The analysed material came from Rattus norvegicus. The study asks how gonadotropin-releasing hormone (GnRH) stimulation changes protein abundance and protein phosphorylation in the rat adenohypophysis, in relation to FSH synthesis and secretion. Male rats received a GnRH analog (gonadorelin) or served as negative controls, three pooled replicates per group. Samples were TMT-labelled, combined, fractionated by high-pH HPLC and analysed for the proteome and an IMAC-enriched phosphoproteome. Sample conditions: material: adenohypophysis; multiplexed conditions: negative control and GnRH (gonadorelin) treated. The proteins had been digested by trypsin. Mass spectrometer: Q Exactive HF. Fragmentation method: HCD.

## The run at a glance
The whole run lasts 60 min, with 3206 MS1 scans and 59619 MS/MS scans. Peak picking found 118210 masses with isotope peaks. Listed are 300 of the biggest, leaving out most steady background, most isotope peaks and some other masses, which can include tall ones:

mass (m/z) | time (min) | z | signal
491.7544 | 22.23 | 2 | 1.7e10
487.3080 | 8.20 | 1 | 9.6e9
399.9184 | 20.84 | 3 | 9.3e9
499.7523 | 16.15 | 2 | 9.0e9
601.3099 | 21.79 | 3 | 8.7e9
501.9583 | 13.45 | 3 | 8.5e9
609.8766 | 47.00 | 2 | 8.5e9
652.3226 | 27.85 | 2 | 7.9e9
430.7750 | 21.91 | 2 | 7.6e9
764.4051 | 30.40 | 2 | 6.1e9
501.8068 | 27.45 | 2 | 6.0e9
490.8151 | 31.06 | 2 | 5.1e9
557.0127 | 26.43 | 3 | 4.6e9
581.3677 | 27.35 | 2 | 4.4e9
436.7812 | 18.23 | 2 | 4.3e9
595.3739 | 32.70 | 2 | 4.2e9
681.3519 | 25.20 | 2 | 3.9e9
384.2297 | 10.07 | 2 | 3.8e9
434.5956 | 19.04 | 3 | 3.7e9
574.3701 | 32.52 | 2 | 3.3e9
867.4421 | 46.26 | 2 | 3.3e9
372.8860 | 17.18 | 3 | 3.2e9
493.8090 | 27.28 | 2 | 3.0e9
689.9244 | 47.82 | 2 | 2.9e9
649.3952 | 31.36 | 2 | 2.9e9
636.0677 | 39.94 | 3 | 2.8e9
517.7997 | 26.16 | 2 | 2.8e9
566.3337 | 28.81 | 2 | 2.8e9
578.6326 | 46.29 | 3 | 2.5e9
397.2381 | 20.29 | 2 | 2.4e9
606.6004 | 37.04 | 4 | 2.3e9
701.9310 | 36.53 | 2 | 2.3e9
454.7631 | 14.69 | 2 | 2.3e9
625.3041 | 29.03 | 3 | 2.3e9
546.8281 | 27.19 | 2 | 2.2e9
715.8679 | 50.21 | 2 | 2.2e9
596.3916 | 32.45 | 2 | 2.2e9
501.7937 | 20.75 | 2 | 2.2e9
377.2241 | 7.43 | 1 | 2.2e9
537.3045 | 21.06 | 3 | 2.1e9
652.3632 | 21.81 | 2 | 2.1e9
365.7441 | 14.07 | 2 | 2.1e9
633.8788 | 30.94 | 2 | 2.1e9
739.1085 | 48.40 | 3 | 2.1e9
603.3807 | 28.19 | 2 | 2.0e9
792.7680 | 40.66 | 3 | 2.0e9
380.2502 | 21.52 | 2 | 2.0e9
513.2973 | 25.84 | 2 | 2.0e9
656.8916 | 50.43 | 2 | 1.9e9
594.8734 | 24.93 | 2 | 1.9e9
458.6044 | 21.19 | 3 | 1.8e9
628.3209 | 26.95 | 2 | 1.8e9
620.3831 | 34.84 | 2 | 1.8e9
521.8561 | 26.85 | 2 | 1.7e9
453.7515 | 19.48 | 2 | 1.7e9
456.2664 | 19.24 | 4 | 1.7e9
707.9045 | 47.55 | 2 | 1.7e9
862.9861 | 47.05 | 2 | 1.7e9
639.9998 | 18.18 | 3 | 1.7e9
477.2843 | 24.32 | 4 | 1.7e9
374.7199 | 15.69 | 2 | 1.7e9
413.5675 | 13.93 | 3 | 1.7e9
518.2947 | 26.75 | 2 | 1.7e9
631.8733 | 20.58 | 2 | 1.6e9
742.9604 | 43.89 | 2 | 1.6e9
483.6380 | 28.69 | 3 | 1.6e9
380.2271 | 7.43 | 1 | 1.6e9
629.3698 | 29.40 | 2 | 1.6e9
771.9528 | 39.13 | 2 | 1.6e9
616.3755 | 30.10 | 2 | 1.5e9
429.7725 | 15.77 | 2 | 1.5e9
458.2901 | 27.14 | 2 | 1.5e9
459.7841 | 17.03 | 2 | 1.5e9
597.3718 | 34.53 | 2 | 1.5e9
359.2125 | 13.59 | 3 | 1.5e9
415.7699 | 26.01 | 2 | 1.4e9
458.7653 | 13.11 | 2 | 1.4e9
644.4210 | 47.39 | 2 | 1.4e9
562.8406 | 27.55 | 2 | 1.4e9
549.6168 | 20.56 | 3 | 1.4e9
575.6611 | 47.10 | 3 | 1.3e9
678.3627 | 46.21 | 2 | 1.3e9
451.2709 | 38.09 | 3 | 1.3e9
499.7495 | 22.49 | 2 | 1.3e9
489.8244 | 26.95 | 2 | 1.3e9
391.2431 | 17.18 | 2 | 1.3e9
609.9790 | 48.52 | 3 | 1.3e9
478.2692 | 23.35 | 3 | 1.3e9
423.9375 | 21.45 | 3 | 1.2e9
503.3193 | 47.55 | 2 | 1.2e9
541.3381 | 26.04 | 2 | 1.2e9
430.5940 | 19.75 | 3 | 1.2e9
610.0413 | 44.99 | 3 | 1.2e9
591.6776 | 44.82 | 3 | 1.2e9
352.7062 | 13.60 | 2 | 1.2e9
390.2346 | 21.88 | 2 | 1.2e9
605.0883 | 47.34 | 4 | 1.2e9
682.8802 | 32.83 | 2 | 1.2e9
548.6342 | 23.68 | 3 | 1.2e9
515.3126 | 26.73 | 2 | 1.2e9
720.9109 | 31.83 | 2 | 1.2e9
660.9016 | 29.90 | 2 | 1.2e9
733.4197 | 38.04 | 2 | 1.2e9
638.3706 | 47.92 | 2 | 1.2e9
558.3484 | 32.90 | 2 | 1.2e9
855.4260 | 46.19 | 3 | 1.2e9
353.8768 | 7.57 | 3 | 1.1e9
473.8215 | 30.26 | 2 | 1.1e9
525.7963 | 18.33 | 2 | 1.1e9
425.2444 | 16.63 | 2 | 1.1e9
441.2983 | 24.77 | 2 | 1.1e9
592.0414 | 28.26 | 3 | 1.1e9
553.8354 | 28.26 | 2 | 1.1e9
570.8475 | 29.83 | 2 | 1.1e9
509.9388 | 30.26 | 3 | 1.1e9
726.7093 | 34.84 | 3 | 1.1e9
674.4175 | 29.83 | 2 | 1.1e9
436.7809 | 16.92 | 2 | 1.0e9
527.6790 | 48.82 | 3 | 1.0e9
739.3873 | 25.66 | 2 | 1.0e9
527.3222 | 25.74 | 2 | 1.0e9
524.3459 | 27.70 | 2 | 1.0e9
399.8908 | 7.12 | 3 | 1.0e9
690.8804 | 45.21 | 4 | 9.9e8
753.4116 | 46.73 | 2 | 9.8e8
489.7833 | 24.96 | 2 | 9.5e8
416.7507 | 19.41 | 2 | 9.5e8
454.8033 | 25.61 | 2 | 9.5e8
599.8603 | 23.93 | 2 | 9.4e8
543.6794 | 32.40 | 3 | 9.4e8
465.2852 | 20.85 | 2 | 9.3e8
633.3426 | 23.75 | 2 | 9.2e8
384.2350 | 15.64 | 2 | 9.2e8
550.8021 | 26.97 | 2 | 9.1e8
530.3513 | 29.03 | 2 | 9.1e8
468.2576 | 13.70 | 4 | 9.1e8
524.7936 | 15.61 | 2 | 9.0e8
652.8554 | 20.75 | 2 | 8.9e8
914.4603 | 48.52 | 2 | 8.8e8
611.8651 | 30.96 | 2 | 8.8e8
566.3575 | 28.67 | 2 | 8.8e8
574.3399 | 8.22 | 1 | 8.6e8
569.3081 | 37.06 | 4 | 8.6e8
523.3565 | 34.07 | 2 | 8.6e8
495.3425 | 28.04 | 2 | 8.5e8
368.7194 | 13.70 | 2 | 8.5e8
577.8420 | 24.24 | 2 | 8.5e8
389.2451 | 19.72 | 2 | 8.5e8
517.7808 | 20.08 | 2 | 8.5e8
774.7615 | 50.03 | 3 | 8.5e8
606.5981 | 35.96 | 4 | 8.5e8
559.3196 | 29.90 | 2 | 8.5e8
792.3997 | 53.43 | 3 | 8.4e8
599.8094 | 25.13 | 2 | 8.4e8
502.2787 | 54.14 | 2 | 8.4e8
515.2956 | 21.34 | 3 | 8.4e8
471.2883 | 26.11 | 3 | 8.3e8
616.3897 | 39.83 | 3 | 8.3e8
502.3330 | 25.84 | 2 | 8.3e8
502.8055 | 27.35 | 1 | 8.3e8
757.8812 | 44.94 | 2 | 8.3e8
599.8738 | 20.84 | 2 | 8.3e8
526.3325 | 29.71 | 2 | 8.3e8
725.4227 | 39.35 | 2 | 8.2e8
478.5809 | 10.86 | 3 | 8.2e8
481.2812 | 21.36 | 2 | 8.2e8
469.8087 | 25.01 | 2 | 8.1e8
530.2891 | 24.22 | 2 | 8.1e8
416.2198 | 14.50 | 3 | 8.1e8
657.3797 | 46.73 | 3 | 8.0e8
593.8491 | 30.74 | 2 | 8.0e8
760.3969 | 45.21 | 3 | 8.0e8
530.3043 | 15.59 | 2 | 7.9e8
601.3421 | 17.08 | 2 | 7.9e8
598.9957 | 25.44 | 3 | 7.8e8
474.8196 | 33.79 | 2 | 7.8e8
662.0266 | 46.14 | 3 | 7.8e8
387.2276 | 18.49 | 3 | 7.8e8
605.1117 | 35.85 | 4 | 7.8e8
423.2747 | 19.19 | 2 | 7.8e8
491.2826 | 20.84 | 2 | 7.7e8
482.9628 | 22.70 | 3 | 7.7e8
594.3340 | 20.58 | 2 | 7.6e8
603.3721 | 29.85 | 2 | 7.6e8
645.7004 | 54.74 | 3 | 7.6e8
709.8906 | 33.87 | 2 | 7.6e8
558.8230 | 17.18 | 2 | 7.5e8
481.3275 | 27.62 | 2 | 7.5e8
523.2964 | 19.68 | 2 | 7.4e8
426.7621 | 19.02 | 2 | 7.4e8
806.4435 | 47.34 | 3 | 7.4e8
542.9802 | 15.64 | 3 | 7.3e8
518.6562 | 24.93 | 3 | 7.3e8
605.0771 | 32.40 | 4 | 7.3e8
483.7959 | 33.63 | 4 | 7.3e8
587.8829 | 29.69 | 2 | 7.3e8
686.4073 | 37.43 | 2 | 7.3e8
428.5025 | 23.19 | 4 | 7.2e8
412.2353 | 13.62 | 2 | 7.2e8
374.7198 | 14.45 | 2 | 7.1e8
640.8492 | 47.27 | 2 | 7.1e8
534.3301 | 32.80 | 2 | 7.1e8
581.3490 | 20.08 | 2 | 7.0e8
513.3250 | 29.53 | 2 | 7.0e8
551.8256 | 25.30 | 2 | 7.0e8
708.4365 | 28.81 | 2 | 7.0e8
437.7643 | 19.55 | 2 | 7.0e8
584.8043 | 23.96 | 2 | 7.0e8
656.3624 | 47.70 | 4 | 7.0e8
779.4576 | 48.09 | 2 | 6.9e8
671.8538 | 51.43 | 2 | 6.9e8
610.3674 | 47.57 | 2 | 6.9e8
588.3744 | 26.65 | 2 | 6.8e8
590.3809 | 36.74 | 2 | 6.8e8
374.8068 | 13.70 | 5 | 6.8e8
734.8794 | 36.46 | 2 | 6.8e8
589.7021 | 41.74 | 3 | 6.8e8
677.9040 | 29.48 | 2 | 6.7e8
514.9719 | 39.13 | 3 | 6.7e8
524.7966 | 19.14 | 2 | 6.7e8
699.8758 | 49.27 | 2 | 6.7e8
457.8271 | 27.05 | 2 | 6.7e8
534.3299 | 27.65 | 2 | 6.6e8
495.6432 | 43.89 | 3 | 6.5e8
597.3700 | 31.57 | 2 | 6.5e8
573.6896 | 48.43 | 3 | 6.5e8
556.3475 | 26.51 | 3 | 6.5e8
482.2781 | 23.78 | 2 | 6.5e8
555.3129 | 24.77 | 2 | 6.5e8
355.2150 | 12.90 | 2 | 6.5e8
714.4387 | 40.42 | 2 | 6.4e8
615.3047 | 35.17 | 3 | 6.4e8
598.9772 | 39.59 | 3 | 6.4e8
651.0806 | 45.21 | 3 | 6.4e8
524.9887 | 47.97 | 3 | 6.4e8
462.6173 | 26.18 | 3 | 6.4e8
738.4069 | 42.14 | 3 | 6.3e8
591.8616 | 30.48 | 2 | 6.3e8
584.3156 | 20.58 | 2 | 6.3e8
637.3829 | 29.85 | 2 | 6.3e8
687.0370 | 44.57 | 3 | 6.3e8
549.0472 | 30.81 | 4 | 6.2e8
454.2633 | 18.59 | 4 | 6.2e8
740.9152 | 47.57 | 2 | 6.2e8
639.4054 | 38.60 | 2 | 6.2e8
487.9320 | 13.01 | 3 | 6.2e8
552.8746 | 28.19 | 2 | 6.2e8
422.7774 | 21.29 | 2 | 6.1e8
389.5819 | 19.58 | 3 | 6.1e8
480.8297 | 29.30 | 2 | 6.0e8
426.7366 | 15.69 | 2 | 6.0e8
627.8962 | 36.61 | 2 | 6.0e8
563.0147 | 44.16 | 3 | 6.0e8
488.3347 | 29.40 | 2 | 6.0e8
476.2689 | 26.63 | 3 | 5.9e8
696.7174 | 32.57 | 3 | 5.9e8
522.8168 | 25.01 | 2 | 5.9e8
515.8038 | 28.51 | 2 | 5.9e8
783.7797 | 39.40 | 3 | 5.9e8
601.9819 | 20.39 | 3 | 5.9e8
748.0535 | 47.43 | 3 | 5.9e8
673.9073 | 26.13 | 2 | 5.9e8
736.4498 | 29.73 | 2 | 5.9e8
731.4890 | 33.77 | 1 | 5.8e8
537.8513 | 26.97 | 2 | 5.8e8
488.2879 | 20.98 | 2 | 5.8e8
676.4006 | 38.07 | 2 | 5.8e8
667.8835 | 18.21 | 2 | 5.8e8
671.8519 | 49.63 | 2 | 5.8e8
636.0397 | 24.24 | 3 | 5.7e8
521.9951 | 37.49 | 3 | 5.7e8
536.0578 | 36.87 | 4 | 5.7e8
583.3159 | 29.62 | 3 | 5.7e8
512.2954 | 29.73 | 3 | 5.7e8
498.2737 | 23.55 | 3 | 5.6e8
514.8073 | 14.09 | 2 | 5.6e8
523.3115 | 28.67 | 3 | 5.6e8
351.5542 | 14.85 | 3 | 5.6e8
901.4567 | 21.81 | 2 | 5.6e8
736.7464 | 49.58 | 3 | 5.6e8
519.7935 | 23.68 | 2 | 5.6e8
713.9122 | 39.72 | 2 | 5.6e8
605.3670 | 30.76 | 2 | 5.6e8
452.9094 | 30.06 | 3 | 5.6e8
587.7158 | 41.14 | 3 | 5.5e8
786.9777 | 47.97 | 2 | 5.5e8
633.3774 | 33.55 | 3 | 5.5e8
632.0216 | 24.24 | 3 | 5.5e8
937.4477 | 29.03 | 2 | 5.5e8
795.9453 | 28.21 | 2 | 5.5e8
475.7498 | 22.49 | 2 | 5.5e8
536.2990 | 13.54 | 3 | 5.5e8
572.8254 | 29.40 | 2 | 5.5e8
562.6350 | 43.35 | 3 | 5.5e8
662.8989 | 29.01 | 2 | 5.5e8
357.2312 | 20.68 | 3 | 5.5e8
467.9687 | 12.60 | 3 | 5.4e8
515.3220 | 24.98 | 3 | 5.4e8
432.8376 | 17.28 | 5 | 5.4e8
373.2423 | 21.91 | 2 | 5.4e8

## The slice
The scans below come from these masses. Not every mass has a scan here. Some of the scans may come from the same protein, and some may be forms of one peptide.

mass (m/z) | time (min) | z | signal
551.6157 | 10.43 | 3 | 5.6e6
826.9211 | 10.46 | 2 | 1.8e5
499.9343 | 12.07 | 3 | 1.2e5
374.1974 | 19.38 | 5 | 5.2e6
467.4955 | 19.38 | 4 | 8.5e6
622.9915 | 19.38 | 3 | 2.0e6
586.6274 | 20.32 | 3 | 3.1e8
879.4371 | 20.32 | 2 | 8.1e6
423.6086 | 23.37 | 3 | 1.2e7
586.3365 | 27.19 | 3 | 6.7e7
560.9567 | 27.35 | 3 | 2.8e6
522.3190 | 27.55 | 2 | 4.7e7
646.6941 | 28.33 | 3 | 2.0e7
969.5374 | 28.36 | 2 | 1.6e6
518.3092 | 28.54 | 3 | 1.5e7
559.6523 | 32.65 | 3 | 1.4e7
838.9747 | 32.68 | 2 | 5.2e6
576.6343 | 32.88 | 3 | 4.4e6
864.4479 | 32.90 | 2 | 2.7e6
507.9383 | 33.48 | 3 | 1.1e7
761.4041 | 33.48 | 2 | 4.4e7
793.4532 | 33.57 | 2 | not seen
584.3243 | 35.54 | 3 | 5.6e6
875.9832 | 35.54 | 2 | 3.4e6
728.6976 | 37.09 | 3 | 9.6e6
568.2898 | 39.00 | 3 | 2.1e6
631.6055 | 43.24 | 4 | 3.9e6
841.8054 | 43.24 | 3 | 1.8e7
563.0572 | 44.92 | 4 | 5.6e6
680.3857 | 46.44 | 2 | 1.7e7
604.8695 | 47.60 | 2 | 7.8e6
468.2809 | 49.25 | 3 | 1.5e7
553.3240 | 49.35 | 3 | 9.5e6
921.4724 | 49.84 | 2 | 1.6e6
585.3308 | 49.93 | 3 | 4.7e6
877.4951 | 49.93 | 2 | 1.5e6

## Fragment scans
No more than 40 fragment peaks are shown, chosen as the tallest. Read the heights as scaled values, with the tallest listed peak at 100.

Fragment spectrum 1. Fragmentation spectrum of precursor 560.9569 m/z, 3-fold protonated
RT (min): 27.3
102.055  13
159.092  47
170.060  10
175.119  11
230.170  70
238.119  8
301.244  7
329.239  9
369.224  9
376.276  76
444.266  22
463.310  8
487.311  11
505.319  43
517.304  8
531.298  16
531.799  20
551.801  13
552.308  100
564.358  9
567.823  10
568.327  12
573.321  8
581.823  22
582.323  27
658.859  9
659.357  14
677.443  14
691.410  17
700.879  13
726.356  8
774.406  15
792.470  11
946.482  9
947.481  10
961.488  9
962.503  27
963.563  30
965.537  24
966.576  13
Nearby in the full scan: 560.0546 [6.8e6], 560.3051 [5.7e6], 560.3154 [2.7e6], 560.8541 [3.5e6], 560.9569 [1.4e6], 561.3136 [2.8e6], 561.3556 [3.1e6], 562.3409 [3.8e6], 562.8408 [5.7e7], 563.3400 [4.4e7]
Best candidate: [TMT6plex]-AAYYSAVGPGPGADR [low, 60%]
Annotated peaks:
cleaved tag	230.170
y1	175.119
y8	726.356
b3-H2O	517.304

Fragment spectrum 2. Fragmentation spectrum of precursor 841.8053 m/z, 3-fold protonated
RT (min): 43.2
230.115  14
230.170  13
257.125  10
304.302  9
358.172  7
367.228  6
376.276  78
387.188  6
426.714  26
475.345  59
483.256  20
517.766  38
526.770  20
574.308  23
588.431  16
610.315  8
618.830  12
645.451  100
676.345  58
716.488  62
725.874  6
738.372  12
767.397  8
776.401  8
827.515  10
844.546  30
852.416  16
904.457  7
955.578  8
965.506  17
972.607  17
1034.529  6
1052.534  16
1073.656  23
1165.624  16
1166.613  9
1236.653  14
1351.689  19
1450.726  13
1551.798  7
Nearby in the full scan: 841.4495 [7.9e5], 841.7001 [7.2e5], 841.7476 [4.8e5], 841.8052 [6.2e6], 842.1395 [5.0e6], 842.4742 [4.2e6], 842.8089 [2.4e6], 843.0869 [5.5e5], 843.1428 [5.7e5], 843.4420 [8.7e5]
Best candidate: [TMT6plex]-HNEQNLSLADVTQQAGLVK[TMT6plex] [high, 99%]
Annotated peaks:
y4	645.451
y1	376.276
y5	716.488
y2	475.345
b10++	676.345
b7-H2O++	517.766
y6	844.546
b5++	426.714
b8-H2O++	574.308
y8	1073.656
b6++	483.256
b7++	526.770
b10	1351.689
y7	972.607
b6	965.506
b7	1052.534
y3	588.431
b5	852.416
b8	1165.624
internal TQ	230.115
b9	1236.653
cleaved tag	230.170
b4	738.372
b9++	618.830
y6-NH3	827.515
internal QQ	257.125
b12++	776.401
b3	610.315
b12-H2O++	767.397
y7-NH3	955.578
b14++	904.457
b12	1551.798
internal TQQ	358.172
b11++	725.874
internal SLAD	387.188
b1	367.228
b7-H2O	1034.529

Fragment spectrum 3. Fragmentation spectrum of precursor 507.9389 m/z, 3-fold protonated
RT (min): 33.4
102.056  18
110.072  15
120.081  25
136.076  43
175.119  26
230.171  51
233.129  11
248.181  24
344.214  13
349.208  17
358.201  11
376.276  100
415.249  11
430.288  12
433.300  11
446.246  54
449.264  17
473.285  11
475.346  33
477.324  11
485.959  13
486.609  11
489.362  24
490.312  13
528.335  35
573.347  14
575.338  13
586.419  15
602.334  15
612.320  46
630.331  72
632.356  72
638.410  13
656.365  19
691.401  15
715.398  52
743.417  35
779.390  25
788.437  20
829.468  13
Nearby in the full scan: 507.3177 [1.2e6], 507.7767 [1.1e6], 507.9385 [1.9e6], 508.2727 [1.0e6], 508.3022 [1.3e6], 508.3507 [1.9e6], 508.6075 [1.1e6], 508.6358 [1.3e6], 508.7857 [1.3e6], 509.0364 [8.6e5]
Best candidate: [TMT6plex]-TDPSIM[Oxidation]GGMIVR [high, 99%]
Annotated peaks:
b4	630.331
y6	632.356
b2	446.246
y7-CH4SO	715.398
cleaved tag	230.171
b4-H2O	612.320
b5	743.417
y1	175.119
y7	779.390
a4	602.334
y5	575.338

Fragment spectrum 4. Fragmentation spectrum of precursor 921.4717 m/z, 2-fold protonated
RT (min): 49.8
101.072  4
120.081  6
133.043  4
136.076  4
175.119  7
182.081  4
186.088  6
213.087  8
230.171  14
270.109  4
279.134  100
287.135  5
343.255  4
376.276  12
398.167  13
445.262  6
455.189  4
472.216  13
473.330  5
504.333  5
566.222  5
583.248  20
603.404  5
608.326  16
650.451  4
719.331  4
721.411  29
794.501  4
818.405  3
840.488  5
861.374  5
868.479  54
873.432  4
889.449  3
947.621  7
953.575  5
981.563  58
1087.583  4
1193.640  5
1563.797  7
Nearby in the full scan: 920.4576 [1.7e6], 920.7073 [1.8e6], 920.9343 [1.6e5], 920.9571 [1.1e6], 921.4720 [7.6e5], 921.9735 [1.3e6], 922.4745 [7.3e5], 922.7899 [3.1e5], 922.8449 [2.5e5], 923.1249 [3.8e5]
Best candidate: [TMT6plex]-SGAYLFLPDGQGQPY [high, 99%]
Annotated peaks:
y2	279.134
b7	981.563
b6	868.479
b5	721.411
internal PDGQGQ	583.248
b4	608.326
cleaved tag	230.171
internal PDGQ	398.167
internal PD	213.087
b13	1563.797
immonium F	120.081
b3	445.262
internal GQ	186.088
b9	1193.640
y8	861.374
a6	840.488
y1	182.081
immonium Q	101.072
immonium Y	136.076
internal PDGQG	455.189
internal PDG	270.109

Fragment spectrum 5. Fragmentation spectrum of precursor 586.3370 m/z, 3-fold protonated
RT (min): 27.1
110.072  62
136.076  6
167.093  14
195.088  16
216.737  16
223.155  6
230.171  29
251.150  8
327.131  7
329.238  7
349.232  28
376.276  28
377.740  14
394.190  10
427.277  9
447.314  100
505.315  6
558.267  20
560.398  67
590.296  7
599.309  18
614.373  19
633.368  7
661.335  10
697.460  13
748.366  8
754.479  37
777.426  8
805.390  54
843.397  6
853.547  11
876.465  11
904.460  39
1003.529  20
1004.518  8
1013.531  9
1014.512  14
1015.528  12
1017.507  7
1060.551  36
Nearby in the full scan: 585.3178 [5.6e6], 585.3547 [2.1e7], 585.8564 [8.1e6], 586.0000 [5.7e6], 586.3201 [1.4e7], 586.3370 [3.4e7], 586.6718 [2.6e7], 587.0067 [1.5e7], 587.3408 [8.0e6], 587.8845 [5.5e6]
Best candidate: [TMT6plex]-GSESASGVVGHLAK[TMT6plex] [high, 99%]
Annotated peaks:
y2	447.314
y3	560.398
immonium H	110.072
b7	805.390
b8	904.460
y5	754.479
b10	1060.551
cleaved tag	230.171
y4++	349.232
y1	376.276
b9	1003.529
b11++	599.309
internal GH	195.088
y5++	377.740
internal GH-CO	167.093
y4	697.460
a8	876.465
y6	853.547
b5	661.335
y6++	427.277
b6	748.366
internal HL	251.150
b4	590.296
y8++	505.315
internal HL-CO	223.155

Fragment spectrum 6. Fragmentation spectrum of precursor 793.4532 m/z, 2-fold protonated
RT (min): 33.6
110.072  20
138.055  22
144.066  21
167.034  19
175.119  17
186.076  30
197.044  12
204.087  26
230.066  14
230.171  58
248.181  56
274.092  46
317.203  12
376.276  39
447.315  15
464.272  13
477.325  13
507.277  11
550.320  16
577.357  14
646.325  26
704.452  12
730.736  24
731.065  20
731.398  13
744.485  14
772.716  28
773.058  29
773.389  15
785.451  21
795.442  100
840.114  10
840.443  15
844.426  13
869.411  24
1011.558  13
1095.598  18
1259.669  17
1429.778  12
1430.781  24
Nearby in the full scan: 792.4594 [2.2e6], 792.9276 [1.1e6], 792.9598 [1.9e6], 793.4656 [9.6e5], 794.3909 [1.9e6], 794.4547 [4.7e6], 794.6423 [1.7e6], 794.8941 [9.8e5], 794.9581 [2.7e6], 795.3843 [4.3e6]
Best candidate: none found

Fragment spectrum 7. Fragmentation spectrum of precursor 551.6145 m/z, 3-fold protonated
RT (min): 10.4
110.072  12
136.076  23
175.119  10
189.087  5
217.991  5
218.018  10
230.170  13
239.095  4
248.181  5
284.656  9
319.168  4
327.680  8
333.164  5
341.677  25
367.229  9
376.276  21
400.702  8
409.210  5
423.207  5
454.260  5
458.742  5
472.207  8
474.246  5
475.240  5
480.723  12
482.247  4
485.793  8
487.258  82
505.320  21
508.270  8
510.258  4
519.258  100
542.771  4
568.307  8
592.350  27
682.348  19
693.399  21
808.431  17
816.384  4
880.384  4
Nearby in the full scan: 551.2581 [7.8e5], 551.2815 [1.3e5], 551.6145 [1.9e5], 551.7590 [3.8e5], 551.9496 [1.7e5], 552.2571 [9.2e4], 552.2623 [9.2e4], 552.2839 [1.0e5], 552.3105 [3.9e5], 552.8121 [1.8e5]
Best candidate: [TMT6plex]-HSNNYDTSEK[TMT6plex] [high, 99%]
Annotated peaks:
y3	592.350
b4++	341.677
immonium Y	136.076
y2	505.320
y1	376.276
y4	693.399
b4	682.348
y5	808.431
cleaved tag	230.170
immonium H	110.072
b6++	480.723
b1	367.229
b3++	284.656
b6-NH3++	472.207
b3	568.307
b5++	423.207
b2	454.260
b4-NH3++	333.164
internal TS	189.087

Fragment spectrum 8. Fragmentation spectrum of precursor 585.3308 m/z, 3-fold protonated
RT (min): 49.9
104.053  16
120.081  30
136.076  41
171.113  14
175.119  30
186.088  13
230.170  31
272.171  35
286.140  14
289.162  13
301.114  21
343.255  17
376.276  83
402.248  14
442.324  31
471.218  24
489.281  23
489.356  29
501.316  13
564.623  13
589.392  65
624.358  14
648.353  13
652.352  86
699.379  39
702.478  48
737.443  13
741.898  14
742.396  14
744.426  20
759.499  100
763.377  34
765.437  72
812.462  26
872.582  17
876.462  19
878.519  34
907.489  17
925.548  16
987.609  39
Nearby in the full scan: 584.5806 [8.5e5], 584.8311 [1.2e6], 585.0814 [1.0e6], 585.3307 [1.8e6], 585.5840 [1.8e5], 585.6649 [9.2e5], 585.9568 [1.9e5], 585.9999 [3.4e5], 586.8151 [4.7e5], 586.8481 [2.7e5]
Best candidate: [TMT6plex]-TGTYILIDM[Oxidation]VLNR [high, 99%]
Annotated peaks:
b4	652.352
b5	765.437
immonium Y	136.076
y6-CH4SO	699.379
b6	878.519
y6	763.377
cleaved tag	230.170
y1	175.119
y7-CH4SO	812.462
b3	489.281
y7	876.462
immonium M	104.053
y8-CH4SO	925.548
y3	402.248
a4	624.358
y5	648.353
y4	501.316
y2	289.162
a5	737.443

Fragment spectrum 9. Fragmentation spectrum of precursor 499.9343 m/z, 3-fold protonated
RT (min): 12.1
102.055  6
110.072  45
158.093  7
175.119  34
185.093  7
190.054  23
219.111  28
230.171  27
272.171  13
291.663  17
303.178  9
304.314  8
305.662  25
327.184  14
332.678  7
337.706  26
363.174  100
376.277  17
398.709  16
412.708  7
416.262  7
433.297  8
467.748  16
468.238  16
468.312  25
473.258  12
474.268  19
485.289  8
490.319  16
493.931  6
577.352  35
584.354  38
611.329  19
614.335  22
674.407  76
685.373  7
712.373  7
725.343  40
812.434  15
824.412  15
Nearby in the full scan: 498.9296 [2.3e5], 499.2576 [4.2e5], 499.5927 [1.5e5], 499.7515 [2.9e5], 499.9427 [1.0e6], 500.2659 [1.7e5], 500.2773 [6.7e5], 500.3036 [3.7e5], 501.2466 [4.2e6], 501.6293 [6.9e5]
Best candidate: [TMT6plex]-SPAEATTHEAVR [high, 99%]
Annotated peaks:
immonium H	110.072
y1	175.119
cleaved tag	230.171
b4	614.335
y4	474.268
y5	611.329
b3	485.289
b5	685.373
y1-NH3	158.093
y6	712.373
precursor-H2O+++	493.931
immonium E	102.055

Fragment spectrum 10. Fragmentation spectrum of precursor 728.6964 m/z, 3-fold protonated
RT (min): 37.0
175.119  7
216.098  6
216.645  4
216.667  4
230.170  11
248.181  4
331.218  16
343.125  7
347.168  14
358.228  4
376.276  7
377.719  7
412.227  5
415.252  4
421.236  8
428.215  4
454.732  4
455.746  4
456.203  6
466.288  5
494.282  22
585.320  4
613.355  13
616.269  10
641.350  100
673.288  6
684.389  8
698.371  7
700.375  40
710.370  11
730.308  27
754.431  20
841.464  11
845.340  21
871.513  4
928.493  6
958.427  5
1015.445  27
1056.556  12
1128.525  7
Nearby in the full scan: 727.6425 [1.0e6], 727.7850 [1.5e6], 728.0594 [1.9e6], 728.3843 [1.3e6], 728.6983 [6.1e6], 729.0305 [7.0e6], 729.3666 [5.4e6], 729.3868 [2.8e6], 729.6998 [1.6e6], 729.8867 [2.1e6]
Best candidate: [TMT6plex]-QGPELSSQLGLDGGPGDGDR [high, 99%]
Annotated peaks:
b4	641.350
y11	1015.445
y8	730.308
y9	845.340
b5	754.431
y3	347.168
a4	613.355
b8	1056.556
b6	841.464
cleaved tag	230.170
y6	616.269
y12	1128.525
y1	175.119
internal SQ	216.098
y7	673.288
b7	928.493
y10	958.427
b2	415.252
b1	358.228

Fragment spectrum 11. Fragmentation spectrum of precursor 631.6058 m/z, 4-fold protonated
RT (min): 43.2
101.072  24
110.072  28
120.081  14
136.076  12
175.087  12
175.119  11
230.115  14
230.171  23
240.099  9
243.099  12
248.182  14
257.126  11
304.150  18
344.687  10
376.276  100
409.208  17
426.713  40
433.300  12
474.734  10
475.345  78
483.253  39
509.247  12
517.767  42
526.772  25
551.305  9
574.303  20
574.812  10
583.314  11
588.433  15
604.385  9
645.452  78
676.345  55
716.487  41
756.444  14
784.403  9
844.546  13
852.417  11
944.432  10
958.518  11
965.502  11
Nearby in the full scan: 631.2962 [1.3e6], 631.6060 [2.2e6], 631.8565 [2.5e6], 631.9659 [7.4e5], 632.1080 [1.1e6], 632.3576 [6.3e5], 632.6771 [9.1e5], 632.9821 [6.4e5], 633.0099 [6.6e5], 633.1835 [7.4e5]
The same neutral mass as scan 2, in a different charge state and at about the same time. Shared peaks include scan 2's b7++, b10++, y1, y2, y3, y4, y5 and y6.
Best candidate: [TMT6plex]-HNEQNLSLADVTQQAGLVK[TMT6plex] [high, 99%]
Annotated peaks:
y1	376.276
y2	475.345
y4	645.452
b10++	676.345
b7-H2O++	517.767
y5	716.487
b5++	426.713
b6++	483.253
immonium H	110.072
b7++	526.772
immonium Q	101.072
cleaved tag	230.171
b8-H2O++	574.303
y3	588.433
internal TQ	230.115
y6	844.546
b5	852.417
b8++	583.314
b6	965.502
internal QQ	257.126

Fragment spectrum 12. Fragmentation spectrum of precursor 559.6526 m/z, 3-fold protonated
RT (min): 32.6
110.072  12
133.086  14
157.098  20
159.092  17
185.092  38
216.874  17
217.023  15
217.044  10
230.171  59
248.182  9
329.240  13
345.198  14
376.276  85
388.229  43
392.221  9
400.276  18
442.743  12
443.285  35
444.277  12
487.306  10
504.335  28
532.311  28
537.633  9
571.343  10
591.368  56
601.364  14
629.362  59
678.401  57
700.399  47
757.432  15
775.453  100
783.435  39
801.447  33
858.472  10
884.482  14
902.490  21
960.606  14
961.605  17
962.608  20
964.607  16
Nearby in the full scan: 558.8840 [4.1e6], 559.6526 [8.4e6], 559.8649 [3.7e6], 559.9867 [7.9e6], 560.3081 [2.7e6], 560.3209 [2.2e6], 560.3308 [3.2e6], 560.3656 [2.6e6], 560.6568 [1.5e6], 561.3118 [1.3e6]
Best candidate: [TMT6plex]-VNWATTPSSQK[TMT6plex] [high, 99%]
Annotated peaks:
y5	775.453
y1	376.276
b3	629.362
cleaved tag	230.171
y4	678.401
y3	591.368
b4	700.399
y5++	388.229
b5-H2O	783.435
internal PS	185.092
b2	443.285
b5	801.447
y2	504.335
b6	902.490
internal PS-CO	157.098
immonium W	159.092
b6-H2O	884.482
a3	601.364
b1	329.240
y2-NH3	487.306

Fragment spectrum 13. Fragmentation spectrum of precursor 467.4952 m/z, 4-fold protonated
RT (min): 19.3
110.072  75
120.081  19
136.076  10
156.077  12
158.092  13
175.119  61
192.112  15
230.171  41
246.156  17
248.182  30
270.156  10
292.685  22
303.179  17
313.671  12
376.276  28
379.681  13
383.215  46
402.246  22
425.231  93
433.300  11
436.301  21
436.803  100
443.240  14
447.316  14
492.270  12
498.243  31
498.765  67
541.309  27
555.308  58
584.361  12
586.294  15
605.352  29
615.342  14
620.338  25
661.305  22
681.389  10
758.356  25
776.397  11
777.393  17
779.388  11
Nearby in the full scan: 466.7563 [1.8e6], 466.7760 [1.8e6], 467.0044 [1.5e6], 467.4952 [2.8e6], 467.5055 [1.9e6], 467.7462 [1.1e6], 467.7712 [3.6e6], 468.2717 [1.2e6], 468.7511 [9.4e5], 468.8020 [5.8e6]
Best candidate: [TMT6plex]-NRHPDFLPYDHAR [high, 99%]
Annotated peaks:
b5++	425.231
immonium H	110.072
b6++	498.765
y1	175.119
b7++	555.308
y3	383.215
cleaved tag	230.171
y4	498.243
y6	758.356
y5	661.305
immonium F	120.081
y2	246.156
y3++	192.112
y1-NH3	158.092
y6++	379.681
immonium Y	136.076

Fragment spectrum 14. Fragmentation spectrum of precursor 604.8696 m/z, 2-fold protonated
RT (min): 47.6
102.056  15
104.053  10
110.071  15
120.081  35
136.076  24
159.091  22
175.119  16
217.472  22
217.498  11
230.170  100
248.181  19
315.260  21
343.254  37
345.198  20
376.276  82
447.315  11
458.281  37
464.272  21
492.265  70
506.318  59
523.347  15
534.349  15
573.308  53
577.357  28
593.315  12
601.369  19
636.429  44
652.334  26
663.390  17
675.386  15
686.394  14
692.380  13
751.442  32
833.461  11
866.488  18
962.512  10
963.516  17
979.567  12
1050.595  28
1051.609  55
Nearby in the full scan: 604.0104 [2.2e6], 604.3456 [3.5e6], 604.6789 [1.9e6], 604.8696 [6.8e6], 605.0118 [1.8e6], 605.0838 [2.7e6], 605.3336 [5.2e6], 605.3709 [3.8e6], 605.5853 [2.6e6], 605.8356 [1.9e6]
Best candidate: unassigned

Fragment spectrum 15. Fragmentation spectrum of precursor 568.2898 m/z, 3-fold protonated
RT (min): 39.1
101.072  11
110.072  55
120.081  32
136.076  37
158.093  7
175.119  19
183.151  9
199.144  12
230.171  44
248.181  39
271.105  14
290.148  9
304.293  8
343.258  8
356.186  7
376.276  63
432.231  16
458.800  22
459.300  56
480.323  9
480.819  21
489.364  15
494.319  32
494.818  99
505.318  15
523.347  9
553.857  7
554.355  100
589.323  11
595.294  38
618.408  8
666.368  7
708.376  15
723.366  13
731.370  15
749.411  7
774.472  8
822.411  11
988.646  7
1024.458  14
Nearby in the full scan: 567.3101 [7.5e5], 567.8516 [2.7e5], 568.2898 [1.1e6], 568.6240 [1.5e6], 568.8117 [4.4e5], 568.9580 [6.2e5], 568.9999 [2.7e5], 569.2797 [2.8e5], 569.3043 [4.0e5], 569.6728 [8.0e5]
Best candidate: [TMT6plex]-SDYINASPIIEHD [medium, 70%]
Annotated peaks:
immonium H	110.072
cleaved tag	230.171
b3	595.294
immonium Y	136.076
b2	432.231
b4	708.376
y2	271.105
y6	723.366
b5	822.411

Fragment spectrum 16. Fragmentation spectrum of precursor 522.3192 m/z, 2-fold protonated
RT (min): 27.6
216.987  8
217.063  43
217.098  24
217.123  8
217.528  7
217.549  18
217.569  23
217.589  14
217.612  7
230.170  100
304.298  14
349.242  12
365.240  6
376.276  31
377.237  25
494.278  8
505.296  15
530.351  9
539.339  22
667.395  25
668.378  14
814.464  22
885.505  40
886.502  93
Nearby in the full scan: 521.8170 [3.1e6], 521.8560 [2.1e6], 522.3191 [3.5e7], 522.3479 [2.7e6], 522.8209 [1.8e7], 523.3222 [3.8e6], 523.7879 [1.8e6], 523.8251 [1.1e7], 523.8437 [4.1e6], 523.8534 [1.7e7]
Best candidate: unidentified

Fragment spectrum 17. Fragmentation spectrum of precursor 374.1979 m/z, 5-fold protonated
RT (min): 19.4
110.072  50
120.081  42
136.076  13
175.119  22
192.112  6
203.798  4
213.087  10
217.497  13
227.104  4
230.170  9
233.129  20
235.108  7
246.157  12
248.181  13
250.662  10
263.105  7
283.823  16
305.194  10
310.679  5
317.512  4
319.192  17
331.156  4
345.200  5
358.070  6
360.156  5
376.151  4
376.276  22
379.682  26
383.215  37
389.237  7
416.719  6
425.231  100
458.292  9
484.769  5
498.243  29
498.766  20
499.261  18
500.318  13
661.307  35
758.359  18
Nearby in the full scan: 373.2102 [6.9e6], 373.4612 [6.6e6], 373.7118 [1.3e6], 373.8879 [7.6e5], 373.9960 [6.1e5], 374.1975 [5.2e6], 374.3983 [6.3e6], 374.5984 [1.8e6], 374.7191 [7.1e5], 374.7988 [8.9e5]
The same neutral mass as scan 13, in a different charge state and at about the same time. Shared peaks include scan 13's y1, y2, y3, y3++, y4, y5, y6 and y6++.
Best candidate: [TMT6plex]-NRHPDFLPYDHAR [high, 99%]
Annotated peaks:
b5++	425.231
immonium H	110.072
immonium F	120.081
y3	383.215
y5	661.307
y4	498.243
y6++	379.682
y1	175.119
b6++	498.766
y6	758.359
b3++	319.192
b5+++	283.823
immonium Y	136.076
b2	500.318
y2	246.157
b2++	250.662
internal PD	213.087
cleaved tag	230.170
internal DF-CO	235.108
internal DF	263.105
y3++	192.112
b5-NH3++	416.719
b3-NH3++	310.679
internal PDF	360.156
internal PYD	376.151
y5++	331.156

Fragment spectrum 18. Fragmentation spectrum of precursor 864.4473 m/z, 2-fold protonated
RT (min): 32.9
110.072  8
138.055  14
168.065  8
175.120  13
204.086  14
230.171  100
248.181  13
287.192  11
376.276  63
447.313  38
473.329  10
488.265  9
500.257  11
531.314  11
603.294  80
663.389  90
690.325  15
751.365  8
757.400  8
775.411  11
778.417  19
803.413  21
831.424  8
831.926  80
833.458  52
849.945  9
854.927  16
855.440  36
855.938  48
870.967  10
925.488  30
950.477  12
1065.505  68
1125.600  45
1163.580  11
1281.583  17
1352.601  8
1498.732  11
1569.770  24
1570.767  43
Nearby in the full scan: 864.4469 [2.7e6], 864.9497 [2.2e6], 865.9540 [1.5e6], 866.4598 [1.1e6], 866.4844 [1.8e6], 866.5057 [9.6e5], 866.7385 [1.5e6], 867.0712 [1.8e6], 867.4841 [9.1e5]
Best candidate: [TMT6plex]-GSNDSIFDSEAK[TMT6plex] [high, 99%]
Annotated peaks:
cleaved tag	230.171
y4	663.389
b4	603.294
b8	1065.505
y1	376.276
precursor-NH3++	855.938
y8	1125.600
y2	447.313
precursor-H2O++	855.440
y6	925.488
b6	803.413
y5	778.417
b10	1281.583
b5	690.325
b7	950.477
b1	287.192
a6	775.411
b3	488.265

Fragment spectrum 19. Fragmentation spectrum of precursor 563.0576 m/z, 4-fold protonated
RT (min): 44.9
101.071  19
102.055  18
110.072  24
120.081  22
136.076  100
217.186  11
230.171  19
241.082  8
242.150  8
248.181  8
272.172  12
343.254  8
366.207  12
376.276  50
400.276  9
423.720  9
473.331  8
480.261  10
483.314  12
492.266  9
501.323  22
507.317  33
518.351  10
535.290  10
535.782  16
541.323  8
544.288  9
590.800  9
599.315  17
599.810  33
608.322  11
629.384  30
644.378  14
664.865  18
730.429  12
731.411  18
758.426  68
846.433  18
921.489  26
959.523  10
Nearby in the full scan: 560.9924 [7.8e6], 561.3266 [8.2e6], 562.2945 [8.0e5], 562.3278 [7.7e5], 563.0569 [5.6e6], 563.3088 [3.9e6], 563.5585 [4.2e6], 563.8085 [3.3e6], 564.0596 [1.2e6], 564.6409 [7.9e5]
Best candidate: [TMT6plex]-LGTQEYLQQLDSHMK[TMT6plex] [high, 99%]
Annotated peaks:
immonium Y	136.076
b5	758.426
y1	376.276
y2	507.317
y8-NH3++	599.810
b4	629.384
b6	921.489
immonium H	110.072
b3	501.323
immonium Q	101.071
cleaved tag	230.171
y9++	664.865
y5	846.433
immonium E	102.055
y4	731.411
y8-H2O++	599.315
y7-NH3++	535.782
y3	644.378
b3-H2O	483.314
y4++	366.207
a5	730.429
y8++	608.322
y6	959.523
y6++	480.261
y7-H2O++	535.290
b2	400.276
y5++	423.720
y7++	544.288
a3	473.331
b1	343.254
internal LQ	242.150

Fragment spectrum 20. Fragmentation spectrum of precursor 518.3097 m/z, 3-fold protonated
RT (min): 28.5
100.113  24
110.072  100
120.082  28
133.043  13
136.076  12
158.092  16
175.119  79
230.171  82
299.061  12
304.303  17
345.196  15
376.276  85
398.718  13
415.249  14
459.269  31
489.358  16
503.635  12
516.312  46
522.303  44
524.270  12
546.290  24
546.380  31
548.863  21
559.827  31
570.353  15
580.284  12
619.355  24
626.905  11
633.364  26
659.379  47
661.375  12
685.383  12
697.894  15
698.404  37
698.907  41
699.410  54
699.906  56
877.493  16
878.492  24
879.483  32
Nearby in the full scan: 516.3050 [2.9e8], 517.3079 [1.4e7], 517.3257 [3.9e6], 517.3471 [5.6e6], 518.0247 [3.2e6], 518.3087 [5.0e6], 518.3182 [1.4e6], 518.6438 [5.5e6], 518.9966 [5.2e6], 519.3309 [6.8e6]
Best candidate: [TMT6plex]-K[TMT6plex]VTEDSFIR [high, 98%]
Annotated peaks:
cleaved tag	230.171
y1	175.119
b5++	516.312
y4	522.303
b6++	559.827
immonium F	120.082
b7++	633.364
y1-NH3	158.092

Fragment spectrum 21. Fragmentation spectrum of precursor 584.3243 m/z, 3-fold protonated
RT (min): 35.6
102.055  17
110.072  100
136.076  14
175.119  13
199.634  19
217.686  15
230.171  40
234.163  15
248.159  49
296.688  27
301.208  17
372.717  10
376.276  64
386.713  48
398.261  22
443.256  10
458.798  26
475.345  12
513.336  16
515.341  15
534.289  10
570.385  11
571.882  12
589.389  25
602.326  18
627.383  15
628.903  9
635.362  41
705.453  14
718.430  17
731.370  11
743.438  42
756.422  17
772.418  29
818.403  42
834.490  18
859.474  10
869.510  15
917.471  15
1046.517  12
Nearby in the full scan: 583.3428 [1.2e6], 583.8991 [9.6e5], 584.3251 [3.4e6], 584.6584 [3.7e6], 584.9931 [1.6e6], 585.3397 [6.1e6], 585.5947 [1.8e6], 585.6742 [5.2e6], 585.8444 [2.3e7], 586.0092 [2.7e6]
Best candidate: [TMT6plex]-APPPLEVSEEQVAR [high, 99%]
Annotated peaks:
y7	818.403
cleaved tag	230.171
b2	398.261
y5	602.326
b6	834.490
immonium E	102.055
b1	301.208
y8	917.471
b5	705.453
y1	175.119
y9	1046.517
y6	731.370

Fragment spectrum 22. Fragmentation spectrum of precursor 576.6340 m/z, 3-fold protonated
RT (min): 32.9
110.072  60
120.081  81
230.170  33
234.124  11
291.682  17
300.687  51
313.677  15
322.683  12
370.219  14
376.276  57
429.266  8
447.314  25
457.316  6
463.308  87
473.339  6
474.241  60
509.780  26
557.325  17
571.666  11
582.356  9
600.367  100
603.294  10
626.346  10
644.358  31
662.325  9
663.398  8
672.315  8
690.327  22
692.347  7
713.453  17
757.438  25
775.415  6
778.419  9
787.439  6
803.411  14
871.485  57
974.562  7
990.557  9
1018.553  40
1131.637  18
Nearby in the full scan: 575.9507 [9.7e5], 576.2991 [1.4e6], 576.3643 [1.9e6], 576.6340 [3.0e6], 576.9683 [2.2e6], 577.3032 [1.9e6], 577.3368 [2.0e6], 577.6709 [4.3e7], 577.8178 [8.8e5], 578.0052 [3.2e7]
The same neutral mass as scan 18, in a different charge state and at about the same time. The peaks in common include scan 18's b4, b5, b6, y1, y2 and y5.
Best candidate: [TMT6plex]-GSNDSIFDSEAK[TMT6plex] [high, 99%]
Annotated peaks:
immonium F	120.081
y1	376.276
cleaved tag	230.170
y2	447.314
b5	690.327
b6	803.411
b4	603.294
y5	778.419
b5-H2O	672.315
a6	775.415

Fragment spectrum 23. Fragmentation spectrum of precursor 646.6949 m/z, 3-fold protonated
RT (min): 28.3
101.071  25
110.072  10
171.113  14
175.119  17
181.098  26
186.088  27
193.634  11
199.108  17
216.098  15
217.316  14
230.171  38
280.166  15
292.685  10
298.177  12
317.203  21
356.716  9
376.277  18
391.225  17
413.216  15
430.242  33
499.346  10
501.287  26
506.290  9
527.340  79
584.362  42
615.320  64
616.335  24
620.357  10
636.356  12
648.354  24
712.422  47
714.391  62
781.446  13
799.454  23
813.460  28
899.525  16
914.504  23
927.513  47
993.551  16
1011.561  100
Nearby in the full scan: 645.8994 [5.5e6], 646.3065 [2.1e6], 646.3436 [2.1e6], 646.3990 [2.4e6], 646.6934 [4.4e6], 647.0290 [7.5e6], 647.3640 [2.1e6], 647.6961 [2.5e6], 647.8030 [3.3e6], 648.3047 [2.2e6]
Best candidate: [TMT6plex]-SPLGQSQPTVVGQPSAR [high, 99%]
Annotated peaks:
y10	1011.561
b3	527.340
y6	615.320
y7	714.391
b5	712.422
b7	927.513
b4	584.362
cleaved tag	230.171
y4	430.242
y8	813.460
internal GQ	186.088
internal PT-H2O	181.098
immonium Q	101.071
b6	799.454
y9	914.504
b1	317.203
internal PT	199.108
y1	175.119
y10-H2O	993.551
y4-NH3	413.216
internal QS	216.098
internal PTV-H2O	280.166
internal LG	171.113
b6-H2O	781.446
internal PTV	298.177
a3	499.346

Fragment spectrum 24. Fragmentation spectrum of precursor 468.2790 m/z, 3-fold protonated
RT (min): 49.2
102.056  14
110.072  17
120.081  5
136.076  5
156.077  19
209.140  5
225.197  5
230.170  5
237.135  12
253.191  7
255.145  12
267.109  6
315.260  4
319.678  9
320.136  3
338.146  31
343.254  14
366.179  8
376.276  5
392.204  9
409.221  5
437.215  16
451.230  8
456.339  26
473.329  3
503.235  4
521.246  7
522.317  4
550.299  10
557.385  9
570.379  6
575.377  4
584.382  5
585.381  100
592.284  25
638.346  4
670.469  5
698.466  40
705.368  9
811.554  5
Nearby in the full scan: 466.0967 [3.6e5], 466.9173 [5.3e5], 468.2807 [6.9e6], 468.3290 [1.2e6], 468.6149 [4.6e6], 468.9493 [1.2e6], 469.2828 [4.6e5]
Best candidate: [TMT6plex]-LLEILAEHVH [high, 99%]
Annotated peaks:
b3	585.381
b4	698.466
internal AEH	338.146
b2	456.339
y5	592.284
y1	156.077
immonium H	110.072
internal AEHV	437.215
b1	343.254
immonium E	102.056
y2-H2O	237.135
y2	255.145
y6	705.368
y3	392.204
a3	557.385
internal EHV	366.179
internal LAEH	451.230
y4	521.246
internal EH	267.109
a4	670.469
cleaved tag	230.170
b5	811.554
y4-H2O	503.235
a1	315.260
internal AEH-H2O	320.136

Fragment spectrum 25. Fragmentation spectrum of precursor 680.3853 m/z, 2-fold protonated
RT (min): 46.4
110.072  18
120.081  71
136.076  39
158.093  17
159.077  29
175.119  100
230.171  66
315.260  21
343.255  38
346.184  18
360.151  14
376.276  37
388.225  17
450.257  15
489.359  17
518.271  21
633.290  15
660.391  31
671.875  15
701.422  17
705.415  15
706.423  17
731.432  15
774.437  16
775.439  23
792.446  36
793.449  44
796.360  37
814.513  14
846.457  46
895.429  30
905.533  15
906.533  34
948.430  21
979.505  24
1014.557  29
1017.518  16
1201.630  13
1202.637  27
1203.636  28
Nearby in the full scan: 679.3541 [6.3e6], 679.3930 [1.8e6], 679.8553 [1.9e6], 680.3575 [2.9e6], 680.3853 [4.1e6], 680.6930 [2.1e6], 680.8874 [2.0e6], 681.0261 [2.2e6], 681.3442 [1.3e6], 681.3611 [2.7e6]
Best candidate: [TMT6plex]-LMNLLAENGR [high, 99%]
Annotated peaks:
y1	175.119
cleaved tag	230.171
b1	343.255
a1	315.260
y3	346.184
y1-NH3	158.093
b4	701.422
y9	1017.518
precursor-NH3++	671.875
b5	814.513

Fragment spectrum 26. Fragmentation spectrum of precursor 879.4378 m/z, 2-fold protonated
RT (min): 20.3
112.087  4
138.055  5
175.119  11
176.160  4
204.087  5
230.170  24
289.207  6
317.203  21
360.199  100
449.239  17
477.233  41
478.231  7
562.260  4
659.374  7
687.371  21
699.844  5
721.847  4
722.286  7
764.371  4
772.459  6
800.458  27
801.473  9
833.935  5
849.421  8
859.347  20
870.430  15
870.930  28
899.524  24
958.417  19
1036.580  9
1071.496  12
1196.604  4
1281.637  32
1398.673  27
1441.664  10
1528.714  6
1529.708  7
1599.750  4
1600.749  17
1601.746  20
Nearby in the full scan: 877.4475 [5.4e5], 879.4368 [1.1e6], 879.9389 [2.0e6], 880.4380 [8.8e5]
Best candidate: [TMT6plex]-SC[Carbamidomethyl]PIIVHC[Carbamidomethyl]SDGAGR [high, 99%]
Annotated peaks:
y4	360.199
b2	477.233
y12	1281.637
precursor-NH3++	870.930
b5	800.458
b10	1398.673
b6	899.524
cleaved tag	230.170
b1	317.203
b4	687.371
y8	859.347
y9	958.417
a2	449.239
precursor-H2O++	870.430
y10	1071.496
y1	175.119
y13	1441.664
b7	1036.580
a4	659.374
y7	722.286
a5	772.459
a1	289.207
b10++	699.844
immonium R-NH3	112.087
y6	562.260
b8	1196.604

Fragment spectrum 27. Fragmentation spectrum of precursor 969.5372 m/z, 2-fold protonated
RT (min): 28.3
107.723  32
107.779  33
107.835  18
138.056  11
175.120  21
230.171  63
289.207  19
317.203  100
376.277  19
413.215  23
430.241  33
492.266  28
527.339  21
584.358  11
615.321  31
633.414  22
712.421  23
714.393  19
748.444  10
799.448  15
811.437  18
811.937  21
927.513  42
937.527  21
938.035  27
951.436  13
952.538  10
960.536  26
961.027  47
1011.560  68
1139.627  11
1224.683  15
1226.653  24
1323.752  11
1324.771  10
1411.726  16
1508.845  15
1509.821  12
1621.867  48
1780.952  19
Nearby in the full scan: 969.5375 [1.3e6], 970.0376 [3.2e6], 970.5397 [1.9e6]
Same neutral mass as scan 23, in a different charge state and at about the same time. The peaks in common include scan 23's b5, b6, b7, y1, y4, y6, y7 and y10.
Best candidate: [TMT6plex]-SPLGQSQPTVVGQPSAR [high, 99%]
Annotated peaks:
b1	317.203
y10	1011.560
cleaved tag	230.171
y16	1621.867
precursor-NH3++	961.027
b7	927.513
y4	430.241
y6	615.321
precursor-H2O++	960.536
y12	1226.653
y4-NH3	413.215
b5	712.421
b3	527.339
y1	175.120
y16++ isotope	811.937
y7	714.393
a1	289.207
y16++	811.437
y14	1411.726
b6	799.448
b10	1224.683
b13	1508.845
y11	1139.627
b11	1323.752
b4	584.358

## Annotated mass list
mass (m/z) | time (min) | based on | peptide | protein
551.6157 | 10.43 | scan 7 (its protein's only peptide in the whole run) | [TMT6plex]-HSNNYDTSEK[TMT6plex] | Inpp5k (rests on one peptide)
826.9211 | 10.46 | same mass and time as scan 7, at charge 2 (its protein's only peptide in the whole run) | [TMT6plex]-HSNNYDTSEK[TMT6plex] | Inpp5k (rests on one peptide)
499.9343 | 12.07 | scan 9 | [TMT6plex]-SPAEATTHEAVR | Pde12
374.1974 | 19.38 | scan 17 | [TMT6plex]-NRHPDFLPYDHAR | Ptprn
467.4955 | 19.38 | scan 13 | [TMT6plex]-NRHPDFLPYDHAR | Ptprn
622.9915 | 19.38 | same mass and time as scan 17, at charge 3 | [TMT6plex]-NRHPDFLPYDHAR | Ptprn
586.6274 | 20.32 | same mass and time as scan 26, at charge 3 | [TMT6plex]-SC[Carbamidomethyl]PIIVHC[Carbamidomethyl]SDGAGR | Ptprn (or a close relative)
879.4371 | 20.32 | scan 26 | [TMT6plex]-SC[Carbamidomethyl]PIIVHC[Carbamidomethyl]SDGAGR | Ptprn (or a close relative)
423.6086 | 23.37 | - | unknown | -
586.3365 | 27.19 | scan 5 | [TMT6plex]-GSESASGVVGHLAK[TMT6plex] | Ptprn
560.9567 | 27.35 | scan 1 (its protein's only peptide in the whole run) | [TMT6plex]-AAYYSAVGPGPGADR (uncertain) | Atp9b, if the peptide is right (rests on one peptide)
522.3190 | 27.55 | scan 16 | unknown | -
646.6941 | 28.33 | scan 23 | [TMT6plex]-SPLGQSQPTVVGQPSAR | Ptprn
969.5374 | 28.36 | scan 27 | [TMT6plex]-SPLGQSQPTVVGQPSAR | Ptprn
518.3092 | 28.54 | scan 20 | [TMT6plex]-K[TMT6plex]VTEDSFIR | Pde12
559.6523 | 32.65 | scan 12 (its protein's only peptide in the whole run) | [TMT6plex]-VNWATTPSSQK[TMT6plex] | Tial1 (rests on one peptide)
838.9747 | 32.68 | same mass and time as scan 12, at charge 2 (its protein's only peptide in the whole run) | [TMT6plex]-VNWATTPSSQK[TMT6plex] | Tial1 (rests on one peptide)
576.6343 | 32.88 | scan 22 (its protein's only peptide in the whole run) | [TMT6plex]-GSNDSIFDSEAK[TMT6plex] | Pitpnc1 (rests on one peptide)
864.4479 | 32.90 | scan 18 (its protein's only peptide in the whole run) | [TMT6plex]-GSNDSIFDSEAK[TMT6plex] | Pitpnc1 (rests on one peptide)
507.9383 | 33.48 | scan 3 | [TMT6plex]-TDPSIM[Oxidation]GGMIVR | Atp5po
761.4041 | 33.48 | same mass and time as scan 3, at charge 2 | [TMT6plex]-TDPSIM[Oxidation]GGMIVR | Atp5po
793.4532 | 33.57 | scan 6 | unknown | -
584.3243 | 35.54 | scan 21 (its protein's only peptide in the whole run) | [TMT6plex]-APPPLEVSEEQVAR | Ubac2 (rests on one peptide)
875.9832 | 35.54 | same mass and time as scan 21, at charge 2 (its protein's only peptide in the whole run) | [TMT6plex]-APPPLEVSEEQVAR | Ubac2 (rests on one peptide)
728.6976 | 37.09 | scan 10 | [TMT6plex]-QGPELSSQLGLDGGPGDGDR | Edc4
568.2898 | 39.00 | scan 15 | [TMT6plex]-SDYINASPIIEHD (uncertain) | Ptprn, if the peptide is right
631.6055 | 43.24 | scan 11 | [TMT6plex]-HNEQNLSLADVTQQAGLVK[TMT6plex] | Ptprn
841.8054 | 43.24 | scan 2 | [TMT6plex]-HNEQNLSLADVTQQAGLVK[TMT6plex] | Ptprn
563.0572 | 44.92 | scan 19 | [TMT6plex]-LGTQEYLQQLDSHMK[TMT6plex] | Edc4
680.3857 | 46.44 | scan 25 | [TMT6plex]-LMNLLAENGR | Atp5po
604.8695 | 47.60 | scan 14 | unknown | -
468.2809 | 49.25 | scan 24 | [TMT6plex]-LLEILAEHVH | Ptprn
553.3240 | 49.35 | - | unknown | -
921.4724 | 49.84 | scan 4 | [TMT6plex]-SGAYLFLPDGQGQPY | Man2a1
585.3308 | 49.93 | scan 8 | [TMT6plex]-TGTYILIDM[Oxidation]VLNR | Ptprn
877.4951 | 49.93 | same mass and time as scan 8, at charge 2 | [TMT6plex]-TGTYILIDM[Oxidation]VLNR | Ptprn

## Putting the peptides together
- Scans 2, 5, 8, 11, 13, 17, 23, 24, 26 and 27: 7 peptides of Receptor-type tyrosine-protein phosphatase-like N (Ptprn, Q63259). These scans cover residues 227-240, 453-469, 493-502, 524-542, 742-754 and 906-932 of its 983 residues. 1 of the peptides could also come from a close relative. Scan 15 may belong here too.
- Scans 3 and 25: 2 peptides of ATP synthase peripheral stalk subunit OSCP, mitochondrial (Atp5po, Q06647). These scans cover residues 108-117 and 177-188 of its 213 residues.
- Scans 9 and 20: 2 peptides of 2',5'-phosphodiesterase 12 (Pde12, Q6AXQ5). These scans cover residues 21-32 and 287-295 of its 608 residues.
- Scans 10 and 19: 2 peptides of Enhancer of mRNA-decapping protein 4 (Edc4, Q3ZAV8). These scans cover residues 791-810 and 1149-1163 of its 1407 residues.